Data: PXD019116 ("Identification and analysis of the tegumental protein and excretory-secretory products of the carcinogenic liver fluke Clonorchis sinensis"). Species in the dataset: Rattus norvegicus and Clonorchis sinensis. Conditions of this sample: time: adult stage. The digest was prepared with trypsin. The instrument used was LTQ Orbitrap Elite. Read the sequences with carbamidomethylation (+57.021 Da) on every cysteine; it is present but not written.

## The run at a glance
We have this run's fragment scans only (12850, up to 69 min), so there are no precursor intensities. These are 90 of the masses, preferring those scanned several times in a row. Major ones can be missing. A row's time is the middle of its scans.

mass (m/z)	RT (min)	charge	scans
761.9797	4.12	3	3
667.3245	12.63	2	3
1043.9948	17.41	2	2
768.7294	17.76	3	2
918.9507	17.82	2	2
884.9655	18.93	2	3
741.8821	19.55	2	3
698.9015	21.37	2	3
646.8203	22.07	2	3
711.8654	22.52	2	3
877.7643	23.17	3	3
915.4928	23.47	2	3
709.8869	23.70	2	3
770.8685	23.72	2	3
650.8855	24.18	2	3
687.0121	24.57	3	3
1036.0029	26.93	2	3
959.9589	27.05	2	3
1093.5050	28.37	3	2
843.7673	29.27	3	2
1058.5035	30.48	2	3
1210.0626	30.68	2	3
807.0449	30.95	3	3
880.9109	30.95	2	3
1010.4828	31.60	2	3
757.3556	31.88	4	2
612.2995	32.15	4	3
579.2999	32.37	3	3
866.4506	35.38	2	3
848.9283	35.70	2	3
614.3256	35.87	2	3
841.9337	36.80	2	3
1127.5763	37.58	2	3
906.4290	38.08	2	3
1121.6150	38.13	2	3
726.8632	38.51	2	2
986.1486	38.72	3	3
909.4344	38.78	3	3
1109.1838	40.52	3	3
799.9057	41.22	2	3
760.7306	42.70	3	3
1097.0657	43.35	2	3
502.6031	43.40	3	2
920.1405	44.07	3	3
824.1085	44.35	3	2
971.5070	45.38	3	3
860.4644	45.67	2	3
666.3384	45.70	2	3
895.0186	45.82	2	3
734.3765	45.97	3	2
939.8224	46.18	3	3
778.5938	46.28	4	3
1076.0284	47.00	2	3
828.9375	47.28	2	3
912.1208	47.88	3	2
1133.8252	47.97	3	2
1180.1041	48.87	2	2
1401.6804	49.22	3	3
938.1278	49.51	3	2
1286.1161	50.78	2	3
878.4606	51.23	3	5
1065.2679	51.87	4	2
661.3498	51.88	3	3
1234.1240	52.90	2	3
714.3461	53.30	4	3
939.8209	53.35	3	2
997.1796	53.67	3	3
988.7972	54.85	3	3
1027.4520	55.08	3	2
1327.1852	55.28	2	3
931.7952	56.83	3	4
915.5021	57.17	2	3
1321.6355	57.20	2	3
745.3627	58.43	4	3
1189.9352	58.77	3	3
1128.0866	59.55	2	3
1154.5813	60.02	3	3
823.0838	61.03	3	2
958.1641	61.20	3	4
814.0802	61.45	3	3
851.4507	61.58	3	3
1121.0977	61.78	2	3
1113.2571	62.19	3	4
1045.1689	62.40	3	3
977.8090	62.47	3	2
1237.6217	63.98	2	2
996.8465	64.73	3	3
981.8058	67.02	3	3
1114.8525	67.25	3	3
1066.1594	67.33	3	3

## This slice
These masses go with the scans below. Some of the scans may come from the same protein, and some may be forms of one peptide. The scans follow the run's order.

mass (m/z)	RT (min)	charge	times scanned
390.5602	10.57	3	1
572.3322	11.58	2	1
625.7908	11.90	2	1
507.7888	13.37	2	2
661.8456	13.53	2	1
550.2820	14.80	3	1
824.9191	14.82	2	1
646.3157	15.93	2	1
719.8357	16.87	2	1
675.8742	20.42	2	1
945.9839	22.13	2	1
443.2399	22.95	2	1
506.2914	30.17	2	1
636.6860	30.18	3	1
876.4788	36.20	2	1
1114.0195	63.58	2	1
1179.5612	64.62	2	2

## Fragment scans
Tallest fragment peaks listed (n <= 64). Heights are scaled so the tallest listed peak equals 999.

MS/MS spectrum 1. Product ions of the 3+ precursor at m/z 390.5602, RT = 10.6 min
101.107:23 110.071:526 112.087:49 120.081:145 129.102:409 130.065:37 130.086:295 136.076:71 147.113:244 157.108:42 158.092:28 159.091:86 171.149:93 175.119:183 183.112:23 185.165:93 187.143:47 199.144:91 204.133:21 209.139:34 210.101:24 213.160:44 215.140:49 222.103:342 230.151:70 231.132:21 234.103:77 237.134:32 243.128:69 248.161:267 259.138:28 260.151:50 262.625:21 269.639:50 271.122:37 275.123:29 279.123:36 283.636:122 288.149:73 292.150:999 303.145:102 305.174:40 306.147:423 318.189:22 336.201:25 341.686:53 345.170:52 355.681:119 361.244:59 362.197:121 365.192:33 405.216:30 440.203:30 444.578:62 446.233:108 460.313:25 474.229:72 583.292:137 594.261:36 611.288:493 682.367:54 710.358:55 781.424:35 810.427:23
Identified fragments:
147.113,y1 +K
248.161,y2 +T
361.244,y3 +I
460.313,y4 +V
288.149,b2 +RM
474.229,b3 +W
611.288,b4 +H
306.147,b4^2+
710.358,b5 +V
355.681,b5^2+
405.216,b6^2+ +V
129.102,y1-H2O
130.086,y1-NH3
230.151,y2-H2O
231.132,y2-NH3
271.122,b2-NH3
594.261,b4-NH3
260.151,a2
446.233,a3
583.292,a4
171.149,int(VV-CO)
185.165,int(VI-CO)
187.143,int(IT-CO)
199.144,int(VV)
209.139,int(HV-CO)
213.160,int(VI)
215.140,int(IT)
237.134,int(HV)
336.201,int(HVV)
101.107,imm(K)
110.071,imm(H)
112.087,imm(R-NH3)
159.091,imm(W)
Putative peptide: RMWHVVITK
Est. probability: 99%

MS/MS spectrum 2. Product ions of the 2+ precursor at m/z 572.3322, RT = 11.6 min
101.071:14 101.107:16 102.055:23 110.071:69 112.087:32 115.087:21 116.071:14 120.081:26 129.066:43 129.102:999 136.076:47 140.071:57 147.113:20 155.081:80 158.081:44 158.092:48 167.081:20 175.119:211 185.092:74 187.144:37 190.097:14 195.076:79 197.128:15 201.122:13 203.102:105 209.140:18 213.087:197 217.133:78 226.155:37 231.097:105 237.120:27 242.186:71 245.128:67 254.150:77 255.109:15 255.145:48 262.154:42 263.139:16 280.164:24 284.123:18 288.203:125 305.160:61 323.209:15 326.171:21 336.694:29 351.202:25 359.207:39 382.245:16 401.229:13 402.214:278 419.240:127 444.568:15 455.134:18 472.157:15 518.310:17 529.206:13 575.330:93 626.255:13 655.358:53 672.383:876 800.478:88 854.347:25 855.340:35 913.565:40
Identified fragments:
175.119,y1 +R
419.240,y3 +PF
518.310,y4 +V
575.330,y5 +G
672.383,y6 +P
336.694,y6^2+
800.478,y7 +K
913.565,y8 +L
231.097,b2 +ET
158.092,y1-NH3
305.160,y2-NH3
401.229,y3-H2O
402.214,y3-NH3
655.358,y6-NH3
213.087,b2-H2O
326.171,b3-H2O
102.055,a1
203.102,a2
155.081,int(PG)
197.128,int(VP)
217.133,int(PF-CO)
226.155,int(KP)
242.186,int(LK)
245.128,int(PF)
254.150,int(PGV)
351.202,int(PGVP)
382.245,int(KPGV)
101.107,imm(K)
112.087,imm(R-NH3)
120.081,imm(F)
Putative peptide: ETLKPGVPFR
Est. probability: 99%

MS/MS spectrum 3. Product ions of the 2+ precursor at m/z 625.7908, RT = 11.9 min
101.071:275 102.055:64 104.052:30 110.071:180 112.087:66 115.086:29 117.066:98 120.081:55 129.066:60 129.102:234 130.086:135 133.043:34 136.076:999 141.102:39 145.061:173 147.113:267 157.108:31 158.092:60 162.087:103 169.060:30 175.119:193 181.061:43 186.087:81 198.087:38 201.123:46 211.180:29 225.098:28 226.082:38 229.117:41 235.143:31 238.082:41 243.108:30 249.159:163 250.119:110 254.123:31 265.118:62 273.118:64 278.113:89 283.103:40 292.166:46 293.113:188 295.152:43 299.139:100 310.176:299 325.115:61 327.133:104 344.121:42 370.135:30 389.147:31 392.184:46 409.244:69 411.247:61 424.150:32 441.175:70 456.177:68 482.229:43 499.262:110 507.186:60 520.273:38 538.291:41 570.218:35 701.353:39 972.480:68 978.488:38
Identified fragments:
147.113,y1 +K
310.176,y2 +Y
409.244,y3 +V
538.291,y4 +E
701.353,y5 +Y
145.061,b2 +SG
273.118,b3 +Q
129.102,y1-H2O
130.086,y1-NH3
292.166,y2-H2O
520.273,y4-H2O
370.135,b4-NH3
117.066,a2
392.184,int(YEV)
441.175,int(NYY)
456.177,int(YYE)
570.218,int(NYYE)
101.071,imm(Q)
102.055,imm(E)
136.076,imm(Y)
Putative peptide: SGQNYYEVYK
Est. probability: 99%

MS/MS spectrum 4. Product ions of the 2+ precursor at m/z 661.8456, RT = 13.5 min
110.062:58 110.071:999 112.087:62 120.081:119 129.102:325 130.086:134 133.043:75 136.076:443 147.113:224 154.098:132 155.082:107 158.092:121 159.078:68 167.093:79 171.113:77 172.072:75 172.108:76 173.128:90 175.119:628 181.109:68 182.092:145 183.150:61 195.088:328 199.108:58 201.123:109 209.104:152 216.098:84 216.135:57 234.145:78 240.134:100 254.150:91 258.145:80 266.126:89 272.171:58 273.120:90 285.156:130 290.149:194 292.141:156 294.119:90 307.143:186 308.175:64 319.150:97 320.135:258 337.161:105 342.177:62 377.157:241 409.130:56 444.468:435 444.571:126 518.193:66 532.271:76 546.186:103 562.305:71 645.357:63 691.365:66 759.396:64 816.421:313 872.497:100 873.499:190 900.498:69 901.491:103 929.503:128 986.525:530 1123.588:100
Identified fragments:
175.119,y1 +R
290.149,y2 +D
532.271,y4 +LE
645.357,y5 +I
759.396,y6 +N
816.421,y7 +G
929.503,y8 +I
986.525,y9 +G
1123.588,y10 +H
562.305,y10^2+
337.161,b3 +QAH
158.092,y1-NH3
273.120,y2-NH3
182.092,b2-H2O
319.150,b3-H2O
320.135,b3-NH3
377.157,b4-NH3
172.108,a2
167.093,int(HG-CO)
171.113,int(GI)
172.072,int(GN)
181.109,int(AH-CO)
195.088,int(HG)
209.104,int(AH)
266.126,int(AHG)
285.156,int(IGN)
342.177,int(GIGN)
110.071,imm(H)
112.087,imm(R-NH3)
Putative peptide: QAHGIGNILEDR
Est. probability: 99%

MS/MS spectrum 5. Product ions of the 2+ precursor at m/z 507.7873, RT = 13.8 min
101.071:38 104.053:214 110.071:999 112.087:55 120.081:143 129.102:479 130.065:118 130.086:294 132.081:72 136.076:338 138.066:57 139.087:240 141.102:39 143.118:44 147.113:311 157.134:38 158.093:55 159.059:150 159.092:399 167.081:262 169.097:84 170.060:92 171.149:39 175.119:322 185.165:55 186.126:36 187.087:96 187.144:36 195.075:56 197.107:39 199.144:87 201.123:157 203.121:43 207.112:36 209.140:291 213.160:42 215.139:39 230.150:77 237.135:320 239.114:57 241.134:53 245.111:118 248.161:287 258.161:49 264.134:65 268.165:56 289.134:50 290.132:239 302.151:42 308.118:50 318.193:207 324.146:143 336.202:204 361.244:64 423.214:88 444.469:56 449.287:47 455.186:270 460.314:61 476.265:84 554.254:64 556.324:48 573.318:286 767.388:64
Identified fragments:
147.113,y1 +K
248.161,y2 +T
361.244,y3 +I
460.314,y4 +V
455.186,b3 +MWH
554.254,b4 +V
129.102,y1-H2O
130.086,y1-NH3
230.150,y2-H2O
290.132,a2
336.202,int(HVV)
423.214,int(WHV)
449.287,int(HVVI)
104.053,imm(M)
110.071,imm(H)
159.092,imm(W)
Putative peptide: MWHVVITK at M+1
Est. probability: 98%

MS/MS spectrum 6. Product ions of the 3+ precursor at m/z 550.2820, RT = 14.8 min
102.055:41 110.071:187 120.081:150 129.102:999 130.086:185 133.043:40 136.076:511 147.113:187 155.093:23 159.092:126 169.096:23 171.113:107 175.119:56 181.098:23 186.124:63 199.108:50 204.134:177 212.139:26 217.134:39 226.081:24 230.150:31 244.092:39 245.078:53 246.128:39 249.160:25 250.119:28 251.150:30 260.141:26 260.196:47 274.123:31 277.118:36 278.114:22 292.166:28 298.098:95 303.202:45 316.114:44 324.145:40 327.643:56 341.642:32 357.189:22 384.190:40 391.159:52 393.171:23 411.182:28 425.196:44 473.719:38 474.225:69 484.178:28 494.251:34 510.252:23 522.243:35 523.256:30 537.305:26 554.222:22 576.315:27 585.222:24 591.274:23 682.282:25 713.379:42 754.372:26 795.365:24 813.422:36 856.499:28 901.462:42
Identified fragments:
147.113,y1 +K
260.196,y2 +I
537.305,y4 +NY
813.422,y6 +FE
230.150,b2 +TK
474.225,b4 +ED
129.102,y1-H2O
130.086,y1-NH3
212.139,b2-H2O
316.114,int(EDA)
391.159,int(FEN)
554.222,int(FENY)
102.055,imm(E)
120.081,imm(F)
136.076,imm(Y)
Putative peptide: TKEDAYKFENYIK
Est. probability: 99%

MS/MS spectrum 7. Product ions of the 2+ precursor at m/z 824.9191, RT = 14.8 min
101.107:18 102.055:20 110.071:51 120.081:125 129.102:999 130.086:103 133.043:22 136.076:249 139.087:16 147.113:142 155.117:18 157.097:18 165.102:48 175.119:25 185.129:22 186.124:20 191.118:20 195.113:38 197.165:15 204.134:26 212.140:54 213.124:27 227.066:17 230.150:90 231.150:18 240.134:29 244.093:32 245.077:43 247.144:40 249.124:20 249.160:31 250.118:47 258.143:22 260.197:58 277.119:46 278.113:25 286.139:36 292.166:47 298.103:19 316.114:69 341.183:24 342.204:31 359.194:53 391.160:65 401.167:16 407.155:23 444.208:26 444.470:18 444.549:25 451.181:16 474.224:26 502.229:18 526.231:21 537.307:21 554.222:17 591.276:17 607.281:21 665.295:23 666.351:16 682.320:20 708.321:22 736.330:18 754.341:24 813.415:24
Same neutral mass as scan 6, in a different charge state and at about the same time. Recurring here: that scan's b2, b4, y1, y2, y4 and y6.
Identified fragments:
147.113,y1 +K
260.197,y2 +I
537.307,y4 +NY
666.351,y5 +E
813.415,y6 +F
230.150,b2 +TK
359.194,b3 +E
474.224,b4 +D
708.321,b6 +AY
129.102,y1-H2O
130.086,y1-NH3
212.140,b2-H2O
213.124,b2-NH3
341.183,b3-H2O
298.103,int(EDA-H2O)
316.114,int(EDA)
391.160,int(FEN)
407.155,int(ENY)
444.208,int(KEDA)
554.222,int(FENY)
101.107,imm(K)
102.055,imm(E)
120.081,imm(F)
136.076,imm(Y)
Putative peptide: TKEDAYKFENYIK
Est. probability: 99%

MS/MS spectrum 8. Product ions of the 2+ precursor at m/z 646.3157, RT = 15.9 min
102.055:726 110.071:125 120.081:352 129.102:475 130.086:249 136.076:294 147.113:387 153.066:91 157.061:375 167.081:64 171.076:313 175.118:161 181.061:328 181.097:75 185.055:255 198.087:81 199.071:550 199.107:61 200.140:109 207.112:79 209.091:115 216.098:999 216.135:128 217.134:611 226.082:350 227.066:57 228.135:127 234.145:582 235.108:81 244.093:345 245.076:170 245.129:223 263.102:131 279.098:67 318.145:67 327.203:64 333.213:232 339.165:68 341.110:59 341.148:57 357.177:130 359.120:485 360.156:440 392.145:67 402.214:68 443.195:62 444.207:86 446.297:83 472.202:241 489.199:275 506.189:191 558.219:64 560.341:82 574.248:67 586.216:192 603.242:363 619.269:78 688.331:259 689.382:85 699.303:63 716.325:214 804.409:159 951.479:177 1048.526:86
Identified fragments:
147.113,y1 +K
234.145,y2 +S
333.213,y3 +V
446.297,y4 +L
560.341,y5 +N
689.382,y6 +E
804.409,y7 +D
951.479,y8 +F
1048.526,y9 +P
244.093,b2 +NE
341.148,b3 +P
603.242,b5 +FD
129.102,y1-H2O
130.086,y1-NH3
216.135,y2-H2O
226.082,b2-H2O
227.066,b2-NH3
586.216,b5-NH3
216.098,a2
327.203,int(NLV)
339.165,int(ENL-H2O)
341.110,int(DEN-H2O)
357.177,int(ENL)
359.120,int(DEN)
360.156,int(PFD)
392.145,int(FDE)
472.202,int(DENL)
489.199,int(EPFD)
506.189,int(FDEN)
716.325,int(PFDENL)
102.055,imm(E)
120.081,imm(F)
Putative peptide: NEPFDENLVSK
Est. probability: 99%

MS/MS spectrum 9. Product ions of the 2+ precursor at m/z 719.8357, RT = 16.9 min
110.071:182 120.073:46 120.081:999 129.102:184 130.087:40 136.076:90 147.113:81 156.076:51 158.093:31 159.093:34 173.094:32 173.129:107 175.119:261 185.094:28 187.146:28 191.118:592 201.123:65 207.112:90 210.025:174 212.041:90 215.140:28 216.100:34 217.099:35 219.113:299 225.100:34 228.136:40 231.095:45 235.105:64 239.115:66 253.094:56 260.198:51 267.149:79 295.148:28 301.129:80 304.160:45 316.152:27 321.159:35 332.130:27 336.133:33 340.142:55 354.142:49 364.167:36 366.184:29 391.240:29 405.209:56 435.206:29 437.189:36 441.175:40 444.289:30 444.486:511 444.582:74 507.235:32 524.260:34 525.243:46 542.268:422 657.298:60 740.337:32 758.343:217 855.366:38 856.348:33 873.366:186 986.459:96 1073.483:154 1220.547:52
Identified fragments:
175.119,y1 +R
304.160,y2 +E
405.209,y3 +T
542.268,y4 +H
657.298,y5 +D
758.343,y6 +T
873.366,y7 +D
437.189,y7^2+
986.459,y8 +I
1073.483,y9 +S
1220.547,y10 +F
219.113,b2 +AF
366.184,b3 +F
158.093,y1-NH3
524.260,y4-H2O
525.243,y4-NH3
740.337,y6-H2O
855.366,y7-H2O
856.348,y7-NH3
435.206,b4-H2O
191.118,a2
173.129,int(SI-CO)
201.123,int(SI)
207.112,int(FS-CO)
225.100,int(DH-CO)
231.095,int(TE)
235.105,int(FS)
239.115,int(HT)
253.094,int(DH)
316.152,int(SID)
354.142,int(TDH)
110.071,imm(H)
120.081,imm(F)
Putative peptide: AFFSIDTDHTER
Est. probability: 99%

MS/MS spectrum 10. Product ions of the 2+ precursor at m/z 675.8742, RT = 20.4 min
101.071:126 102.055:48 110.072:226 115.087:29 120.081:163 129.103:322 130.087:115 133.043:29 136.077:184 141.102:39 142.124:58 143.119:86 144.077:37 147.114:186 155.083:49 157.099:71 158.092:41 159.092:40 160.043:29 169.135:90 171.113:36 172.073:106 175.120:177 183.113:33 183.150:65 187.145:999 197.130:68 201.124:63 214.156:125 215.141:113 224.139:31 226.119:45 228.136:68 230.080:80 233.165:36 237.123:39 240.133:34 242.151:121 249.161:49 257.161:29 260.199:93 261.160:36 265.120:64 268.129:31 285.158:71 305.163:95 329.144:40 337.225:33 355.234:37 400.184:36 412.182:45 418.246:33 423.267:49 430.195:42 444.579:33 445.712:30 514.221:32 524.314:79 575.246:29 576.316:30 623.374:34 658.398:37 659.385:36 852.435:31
Identified fragments:
147.114,y1 +K
260.199,y2 +I
423.267,y3 +Y
524.314,y4 +T
623.374,y5 +V
852.435,y7 +ND
215.141,b2 +TI
129.103,y1-H2O
130.087,y1-NH3
197.130,b2-H2O
187.145,a2
285.158,int(ING)
400.184,int(GLND)
430.195,int(NDVT)
136.077,imm(Y)
Putative peptide: TINGLNDVTYIK
Est. probability: 99%

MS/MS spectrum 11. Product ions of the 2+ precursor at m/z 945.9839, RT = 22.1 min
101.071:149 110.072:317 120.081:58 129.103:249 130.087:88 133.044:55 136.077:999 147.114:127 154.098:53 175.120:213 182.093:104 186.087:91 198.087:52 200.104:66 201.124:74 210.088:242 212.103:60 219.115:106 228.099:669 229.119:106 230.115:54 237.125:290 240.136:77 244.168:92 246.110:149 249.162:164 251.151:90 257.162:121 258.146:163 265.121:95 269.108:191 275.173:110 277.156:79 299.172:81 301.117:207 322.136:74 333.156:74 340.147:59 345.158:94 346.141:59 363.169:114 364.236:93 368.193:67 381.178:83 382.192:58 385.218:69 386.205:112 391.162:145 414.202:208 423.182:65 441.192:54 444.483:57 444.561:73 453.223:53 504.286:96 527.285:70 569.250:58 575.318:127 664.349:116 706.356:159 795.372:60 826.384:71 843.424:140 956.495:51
Identified fragments:
147.114,y1 +K
275.173,y2 +Q
504.286,y4 +TQ
575.318,y5 +A
706.356,y6 +M
843.424,y7 +H
956.495,y8 +I
246.110,b3 +GST
129.103,y1-H2O
130.087,y1-NH3
257.162,y2-H2O
258.146,y2-NH3
385.218,y3-H2O
386.205,y3-NH3
826.384,y7-NH3
228.099,b3-H2O
391.162,b4-H2O
186.087,int(GQ)
201.124,int(ID-CO)
212.103,int(TQ-H2O)
229.119,int(ID)
230.115,int(TQ)
237.125,int(TY-CO)
249.162,int(YI-CO)
251.151,int(IH)
265.121,int(TY)
269.108,int(HM)
277.156,int(YI)
299.172,int(GQL)
301.117,int(DGQ)
340.147,int(HMA)
364.236,int(LIH)
382.192,int(IHM)
414.202,int(IDGQ)
441.192,int(HMAT)
101.071,imm(Q)
110.072,imm(H)
136.077,imm(Y)
Putative peptide: GSTYIDGQLIHMATQQK
Est. probability: 99%

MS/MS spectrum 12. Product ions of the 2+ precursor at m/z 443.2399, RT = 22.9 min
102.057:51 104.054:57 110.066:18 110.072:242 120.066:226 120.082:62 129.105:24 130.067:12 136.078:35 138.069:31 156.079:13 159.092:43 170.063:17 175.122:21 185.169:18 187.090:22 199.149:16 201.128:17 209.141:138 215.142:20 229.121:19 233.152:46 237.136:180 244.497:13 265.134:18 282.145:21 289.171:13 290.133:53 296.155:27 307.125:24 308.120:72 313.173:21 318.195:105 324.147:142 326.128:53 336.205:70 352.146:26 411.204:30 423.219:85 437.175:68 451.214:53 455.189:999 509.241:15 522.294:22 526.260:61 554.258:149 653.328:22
Identified fragments:
120.066,y1 +T
233.152,y2 +I
455.189,b3 +MWH
554.258,b4 +V
653.328,b5 +V
102.057,y1-H2O
215.142,y2-H2O
437.175,b3-H2O
290.133,a2
526.260,a4
209.141,int(HV-CO)
237.136,int(HV)
296.155,int(WH-CO)
324.147,int(WH)
336.205,int(HVV)
423.219,int(WHV)
104.054,imm(M)
110.072,imm(H)
159.092,imm(W)
Putative peptide: MWHVVIT
Est. probability: 80%

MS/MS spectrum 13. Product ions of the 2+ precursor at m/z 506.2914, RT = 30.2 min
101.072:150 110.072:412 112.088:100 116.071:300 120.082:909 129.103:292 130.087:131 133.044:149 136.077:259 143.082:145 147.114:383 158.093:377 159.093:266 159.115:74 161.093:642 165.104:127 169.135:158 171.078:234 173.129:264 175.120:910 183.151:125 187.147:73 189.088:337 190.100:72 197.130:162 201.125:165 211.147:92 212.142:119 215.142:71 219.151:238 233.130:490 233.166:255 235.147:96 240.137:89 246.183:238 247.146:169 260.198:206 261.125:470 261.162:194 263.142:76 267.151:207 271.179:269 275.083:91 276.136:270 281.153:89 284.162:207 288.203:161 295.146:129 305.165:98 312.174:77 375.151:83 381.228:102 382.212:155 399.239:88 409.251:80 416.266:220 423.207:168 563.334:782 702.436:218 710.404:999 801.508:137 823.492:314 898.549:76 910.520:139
Identified fragments:
175.120,y1 +R
288.203,y2 +L
416.266,y3 +Q
563.334,y4 +F
710.404,y5 +F
823.492,y6 +L
910.520,y7 +S
189.088,b2 +TS
158.093,y1-NH3
271.179,y2-NH3
399.239,y3-NH3
171.078,b2-H2O
284.162,b3-H2O
161.093,a2
173.129,int(SL-CO)
201.125,int(SL)
233.166,int(LF-CO)
261.162,int(LF)
267.151,int(FF-CO)
276.136,int(FQ)
295.146,int(FF)
423.207,int(FFQ)
101.072,imm(Q)
112.088,imm(R-NH3)
120.082,imm(F)
Putative peptide: TSLFFQLR
Est. probability: 99%

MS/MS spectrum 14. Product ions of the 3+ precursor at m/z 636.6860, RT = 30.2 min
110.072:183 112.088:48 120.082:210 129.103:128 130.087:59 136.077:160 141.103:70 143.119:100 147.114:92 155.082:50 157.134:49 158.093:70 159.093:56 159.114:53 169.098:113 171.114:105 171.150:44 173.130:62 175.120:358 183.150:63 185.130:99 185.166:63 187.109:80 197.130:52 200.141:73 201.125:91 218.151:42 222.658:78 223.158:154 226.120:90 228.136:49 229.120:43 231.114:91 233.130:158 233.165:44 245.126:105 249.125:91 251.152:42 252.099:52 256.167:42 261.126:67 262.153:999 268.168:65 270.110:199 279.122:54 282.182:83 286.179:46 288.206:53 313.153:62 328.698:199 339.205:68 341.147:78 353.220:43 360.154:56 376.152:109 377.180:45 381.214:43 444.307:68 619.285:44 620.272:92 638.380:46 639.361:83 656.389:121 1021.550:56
Identified fragments:
175.120,y1 +R
444.307,y3 +LR
222.658,y3^2+
656.389,y5 +PD
328.698,y5^2+
270.110,b3 +DGP
341.147,b4 +A
158.093,y1-NH3
638.380,y5-H2O
639.361,y5-NH3
252.099,b3-H2O
313.153,a4
226.120,int(GPA)
256.167,int(AIA)
268.168,int(VVS-H2O)
282.182,int(PAI)
286.179,int(VVS)
339.205,int(GPAI)
353.220,int(PAIA)
112.088,imm(R-NH3)
Putative peptide: DGPAIAVVSVVEDPDLRR
Est. probability: 90%

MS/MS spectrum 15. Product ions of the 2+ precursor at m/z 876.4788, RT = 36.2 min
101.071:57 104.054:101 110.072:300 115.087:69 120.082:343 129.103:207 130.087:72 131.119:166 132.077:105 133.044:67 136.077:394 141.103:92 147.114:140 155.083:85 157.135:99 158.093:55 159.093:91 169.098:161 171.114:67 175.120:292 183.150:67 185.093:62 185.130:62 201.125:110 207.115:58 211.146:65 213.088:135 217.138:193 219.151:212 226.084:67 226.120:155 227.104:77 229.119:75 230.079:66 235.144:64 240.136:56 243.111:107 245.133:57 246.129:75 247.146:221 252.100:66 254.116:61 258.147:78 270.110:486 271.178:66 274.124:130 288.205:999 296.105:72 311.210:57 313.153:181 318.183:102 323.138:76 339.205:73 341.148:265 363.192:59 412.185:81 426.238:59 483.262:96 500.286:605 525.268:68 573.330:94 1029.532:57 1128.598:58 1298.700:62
Against scan 14, the neutral mass is about 156.09 Da lighter. Recurring here: that scan's b3, b4 and y1. Moved by the same mass: scan 14's y5 to 500.286 (y4 here).
Identified fragments:
175.120,y1 +R
288.205,y2 +L
500.286,y4 +PD
1029.532,y9
1128.598,y10 +V
1298.700,y12 +AV
270.110,b3 +DGP
341.148,b4 +A
525.268,b6 +IA
158.093,y1-NH3
271.178,y2-NH3
483.262,y4-NH3
252.100,b3-H2O
323.138,b4-H2O
313.153,a4
226.120,int(GPA)
339.205,int(GPAI)
Putative peptide: DGPAIAVVSVVEDPDLR
Est. probability: 98%

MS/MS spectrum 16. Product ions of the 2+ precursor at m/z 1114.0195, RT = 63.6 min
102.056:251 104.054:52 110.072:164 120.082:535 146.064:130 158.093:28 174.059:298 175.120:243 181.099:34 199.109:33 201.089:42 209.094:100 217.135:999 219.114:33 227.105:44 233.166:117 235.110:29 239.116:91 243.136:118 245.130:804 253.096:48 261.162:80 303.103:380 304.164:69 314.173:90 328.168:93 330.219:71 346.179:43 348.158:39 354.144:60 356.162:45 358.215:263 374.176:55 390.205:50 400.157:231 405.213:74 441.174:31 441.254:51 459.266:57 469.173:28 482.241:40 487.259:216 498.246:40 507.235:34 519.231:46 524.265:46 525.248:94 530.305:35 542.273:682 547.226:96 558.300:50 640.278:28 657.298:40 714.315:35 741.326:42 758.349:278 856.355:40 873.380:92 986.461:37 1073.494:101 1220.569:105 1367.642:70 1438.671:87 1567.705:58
Against scan 9, the neutral mass is about 788.37 Da heavier. Recurring here: that scan's y3, y4, y5, y6, y7, y8, y9 and y10.
Identified fragments:
175.120,y1 +R
304.164,y2 +E
405.213,y3 +T
542.273,y4 +H
657.298,y5 +D
758.349,y6 +T
873.380,y7 +D
986.461,y8 +I
1073.494,y9 +S
1220.569,y10 +F
1367.642,y11 +F
1438.671,y12 +A
1567.705,y13 +E
174.059,b1 +(+42.01)-M
303.103,b2 +E
400.157,b3 +P
547.226,b4 +F
158.093,y1-NH3
524.265,y4-H2O
525.248,y4-NH3
640.278,y5-NH3
741.326,y6-NH3
856.355,y7-NH3
146.064,a1
519.231,a4
199.109,int(EP-CO)
201.089,int(EA)
209.094,int(EP-H2O)
217.135,int(PF-CO)
219.114,int(AF)
227.105,int(EP)
233.166,int(FL-CO)
235.110,int(FS)
239.116,int(HT)
243.136,int(LE)
245.130,int(PF)
253.096,int(DH)
261.162,int(FL)
314.173,int(LEA)
348.158,int(EAF)
354.144,int(TDH)
356.162,int(EPF-H2O)
358.215,int(PFL)
374.176,int(EPF)
390.205,int(FLE)
469.173,int(DTDH)
487.259,int(EPFL)
558.300,int(PFLEA)
102.056,imm(E)
104.054,imm(M)
110.072,imm(H)
120.082,imm(F)
Putative peptide: (+42.01)-MEPFLEAFFSIDTDHTER
Est. probability: 99%

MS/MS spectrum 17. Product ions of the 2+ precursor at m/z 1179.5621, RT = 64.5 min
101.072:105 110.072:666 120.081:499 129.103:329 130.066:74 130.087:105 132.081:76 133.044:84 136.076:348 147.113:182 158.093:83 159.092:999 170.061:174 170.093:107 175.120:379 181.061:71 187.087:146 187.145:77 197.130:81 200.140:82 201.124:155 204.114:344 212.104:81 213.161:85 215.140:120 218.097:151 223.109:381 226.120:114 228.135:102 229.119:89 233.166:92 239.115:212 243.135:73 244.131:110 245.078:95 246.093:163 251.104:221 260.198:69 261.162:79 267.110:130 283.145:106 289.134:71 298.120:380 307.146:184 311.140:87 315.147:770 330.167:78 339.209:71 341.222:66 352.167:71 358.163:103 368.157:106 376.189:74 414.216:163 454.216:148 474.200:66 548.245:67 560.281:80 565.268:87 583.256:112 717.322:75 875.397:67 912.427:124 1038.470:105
Identified fragments:
147.113,y1 +K
307.146,y2 +C
454.216,y3 +F
583.256,y4 +E
912.427,y7 +TLD
315.147,b2 +WQ
414.216,b3 +V
129.103,y1-H2O
130.087,y1-NH3
289.134,y2-H2O
298.120,b2-NH3
226.120,int(SGV-H2O)
244.131,int(SGV)
330.167,int(TLD)
341.222,int(QVL)
358.163,int(LDE)
376.189,int(LFD)
101.072,imm(Q)
120.081,imm(F)
133.044,imm(C(cam))
159.092,imm(W)
Putative peptide: WQVLFDADDSGVITLDEFCK
Est. probability: 90%

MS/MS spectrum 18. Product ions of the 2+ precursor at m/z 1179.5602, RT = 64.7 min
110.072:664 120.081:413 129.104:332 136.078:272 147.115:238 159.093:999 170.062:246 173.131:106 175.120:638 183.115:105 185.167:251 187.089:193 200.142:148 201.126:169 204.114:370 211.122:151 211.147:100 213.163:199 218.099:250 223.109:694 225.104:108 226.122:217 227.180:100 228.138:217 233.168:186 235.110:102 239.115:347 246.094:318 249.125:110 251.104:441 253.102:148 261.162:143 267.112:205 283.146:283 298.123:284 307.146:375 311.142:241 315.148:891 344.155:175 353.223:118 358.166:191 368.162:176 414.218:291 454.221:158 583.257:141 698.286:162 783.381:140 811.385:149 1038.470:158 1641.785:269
The same precursor as scan 17 and at about the same time. The peaks in common include scan 17's b2, b3, y1, y2 and y4.
Identified fragments:
147.115,y1 +K
307.146,y2 +C
583.257,y4 +EF
698.286,y5 +D
315.148,b2 +WQ
414.218,b3 +V
129.104,y1-H2O
298.123,b2-NH3
358.166,int(LDE)
120.081,imm(F)
159.093,imm(W)
Putative peptide: WQVLFDADDSGVITLDEFCK
Est. probability: 90%

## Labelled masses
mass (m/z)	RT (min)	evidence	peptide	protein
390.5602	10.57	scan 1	RMWHVVITK	Tegument antigen (G7YAJ7)
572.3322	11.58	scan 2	ETLKPGVPFR	Uncharacterized protein (A0A8T1M4H8)
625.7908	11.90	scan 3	SGQNYYEVYK	Uncharacterized protein (A0A8T1M4H8)
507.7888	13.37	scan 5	MWHVVITK at M+1	Tegument antigen (G7YAJ7)
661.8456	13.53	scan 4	QAHGIGNILEDR	Uncharacterized protein (A0A8T1M4H8)
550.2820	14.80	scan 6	TKEDAYKFENYIK	Uncharacterized protein (A0A8T1M4H8)
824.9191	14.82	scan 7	TKEDAYKFENYIK	Uncharacterized protein (A0A8T1M4H8)
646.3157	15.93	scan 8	NEPFDENLVSK	Tegument antigen (G7YAJ7)
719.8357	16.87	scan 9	AFFSIDTDHTER	Tegument antigen (G7YAJ7)
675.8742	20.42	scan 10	TINGLNDVTYIK	Uncharacterized protein (A0A8T1M4H8)
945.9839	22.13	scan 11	GSTYIDGQLIHMATQQK	Uncharacterized protein (A0A8T1M4H8)
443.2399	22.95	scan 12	MWHVVIT (uncertain)	Tegument antigen (G7YAJ7), if the peptide is right
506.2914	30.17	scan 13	TSLFFQLR	Tegument antigen (G7YAJ7)
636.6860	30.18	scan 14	DGPAIAVVSVVEDPDLRR	Uncharacterized protein (A0A8T1M4H8)
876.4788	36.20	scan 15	DGPAIAVVSVVEDPDLR	Uncharacterized protein (A0A8T1M4H8)
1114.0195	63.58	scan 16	(+42.01)-MEPFLEAFFSIDTDHTER	Tegument antigen (G7YAJ7)
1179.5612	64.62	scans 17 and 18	WQVLFDADDSGVITLDEFCK	Tegument antigen (G7YAJ7)

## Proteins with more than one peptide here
- Scans 1, 5, 8, 9, 13, 16, 17 and 18: 7 peptides of Tegument antigen (CLF_103886, G7YAJ7). These scans cover residues 1-18, 41-60, 114-124, 136-144 and 157-164 of its 175 residues. Scan 12 may belong here too.
- Scans 2, 3, 4, 6, 7, 10, 11, 14 and 15: 8 peptides of Uncharacterized protein (CSKR_112396, A0A8T1M4H8). These scans cover residues 15-31, 44-53, 69-80, 124-133, 136-148, 160-177 and 256-267 of its 322 residues.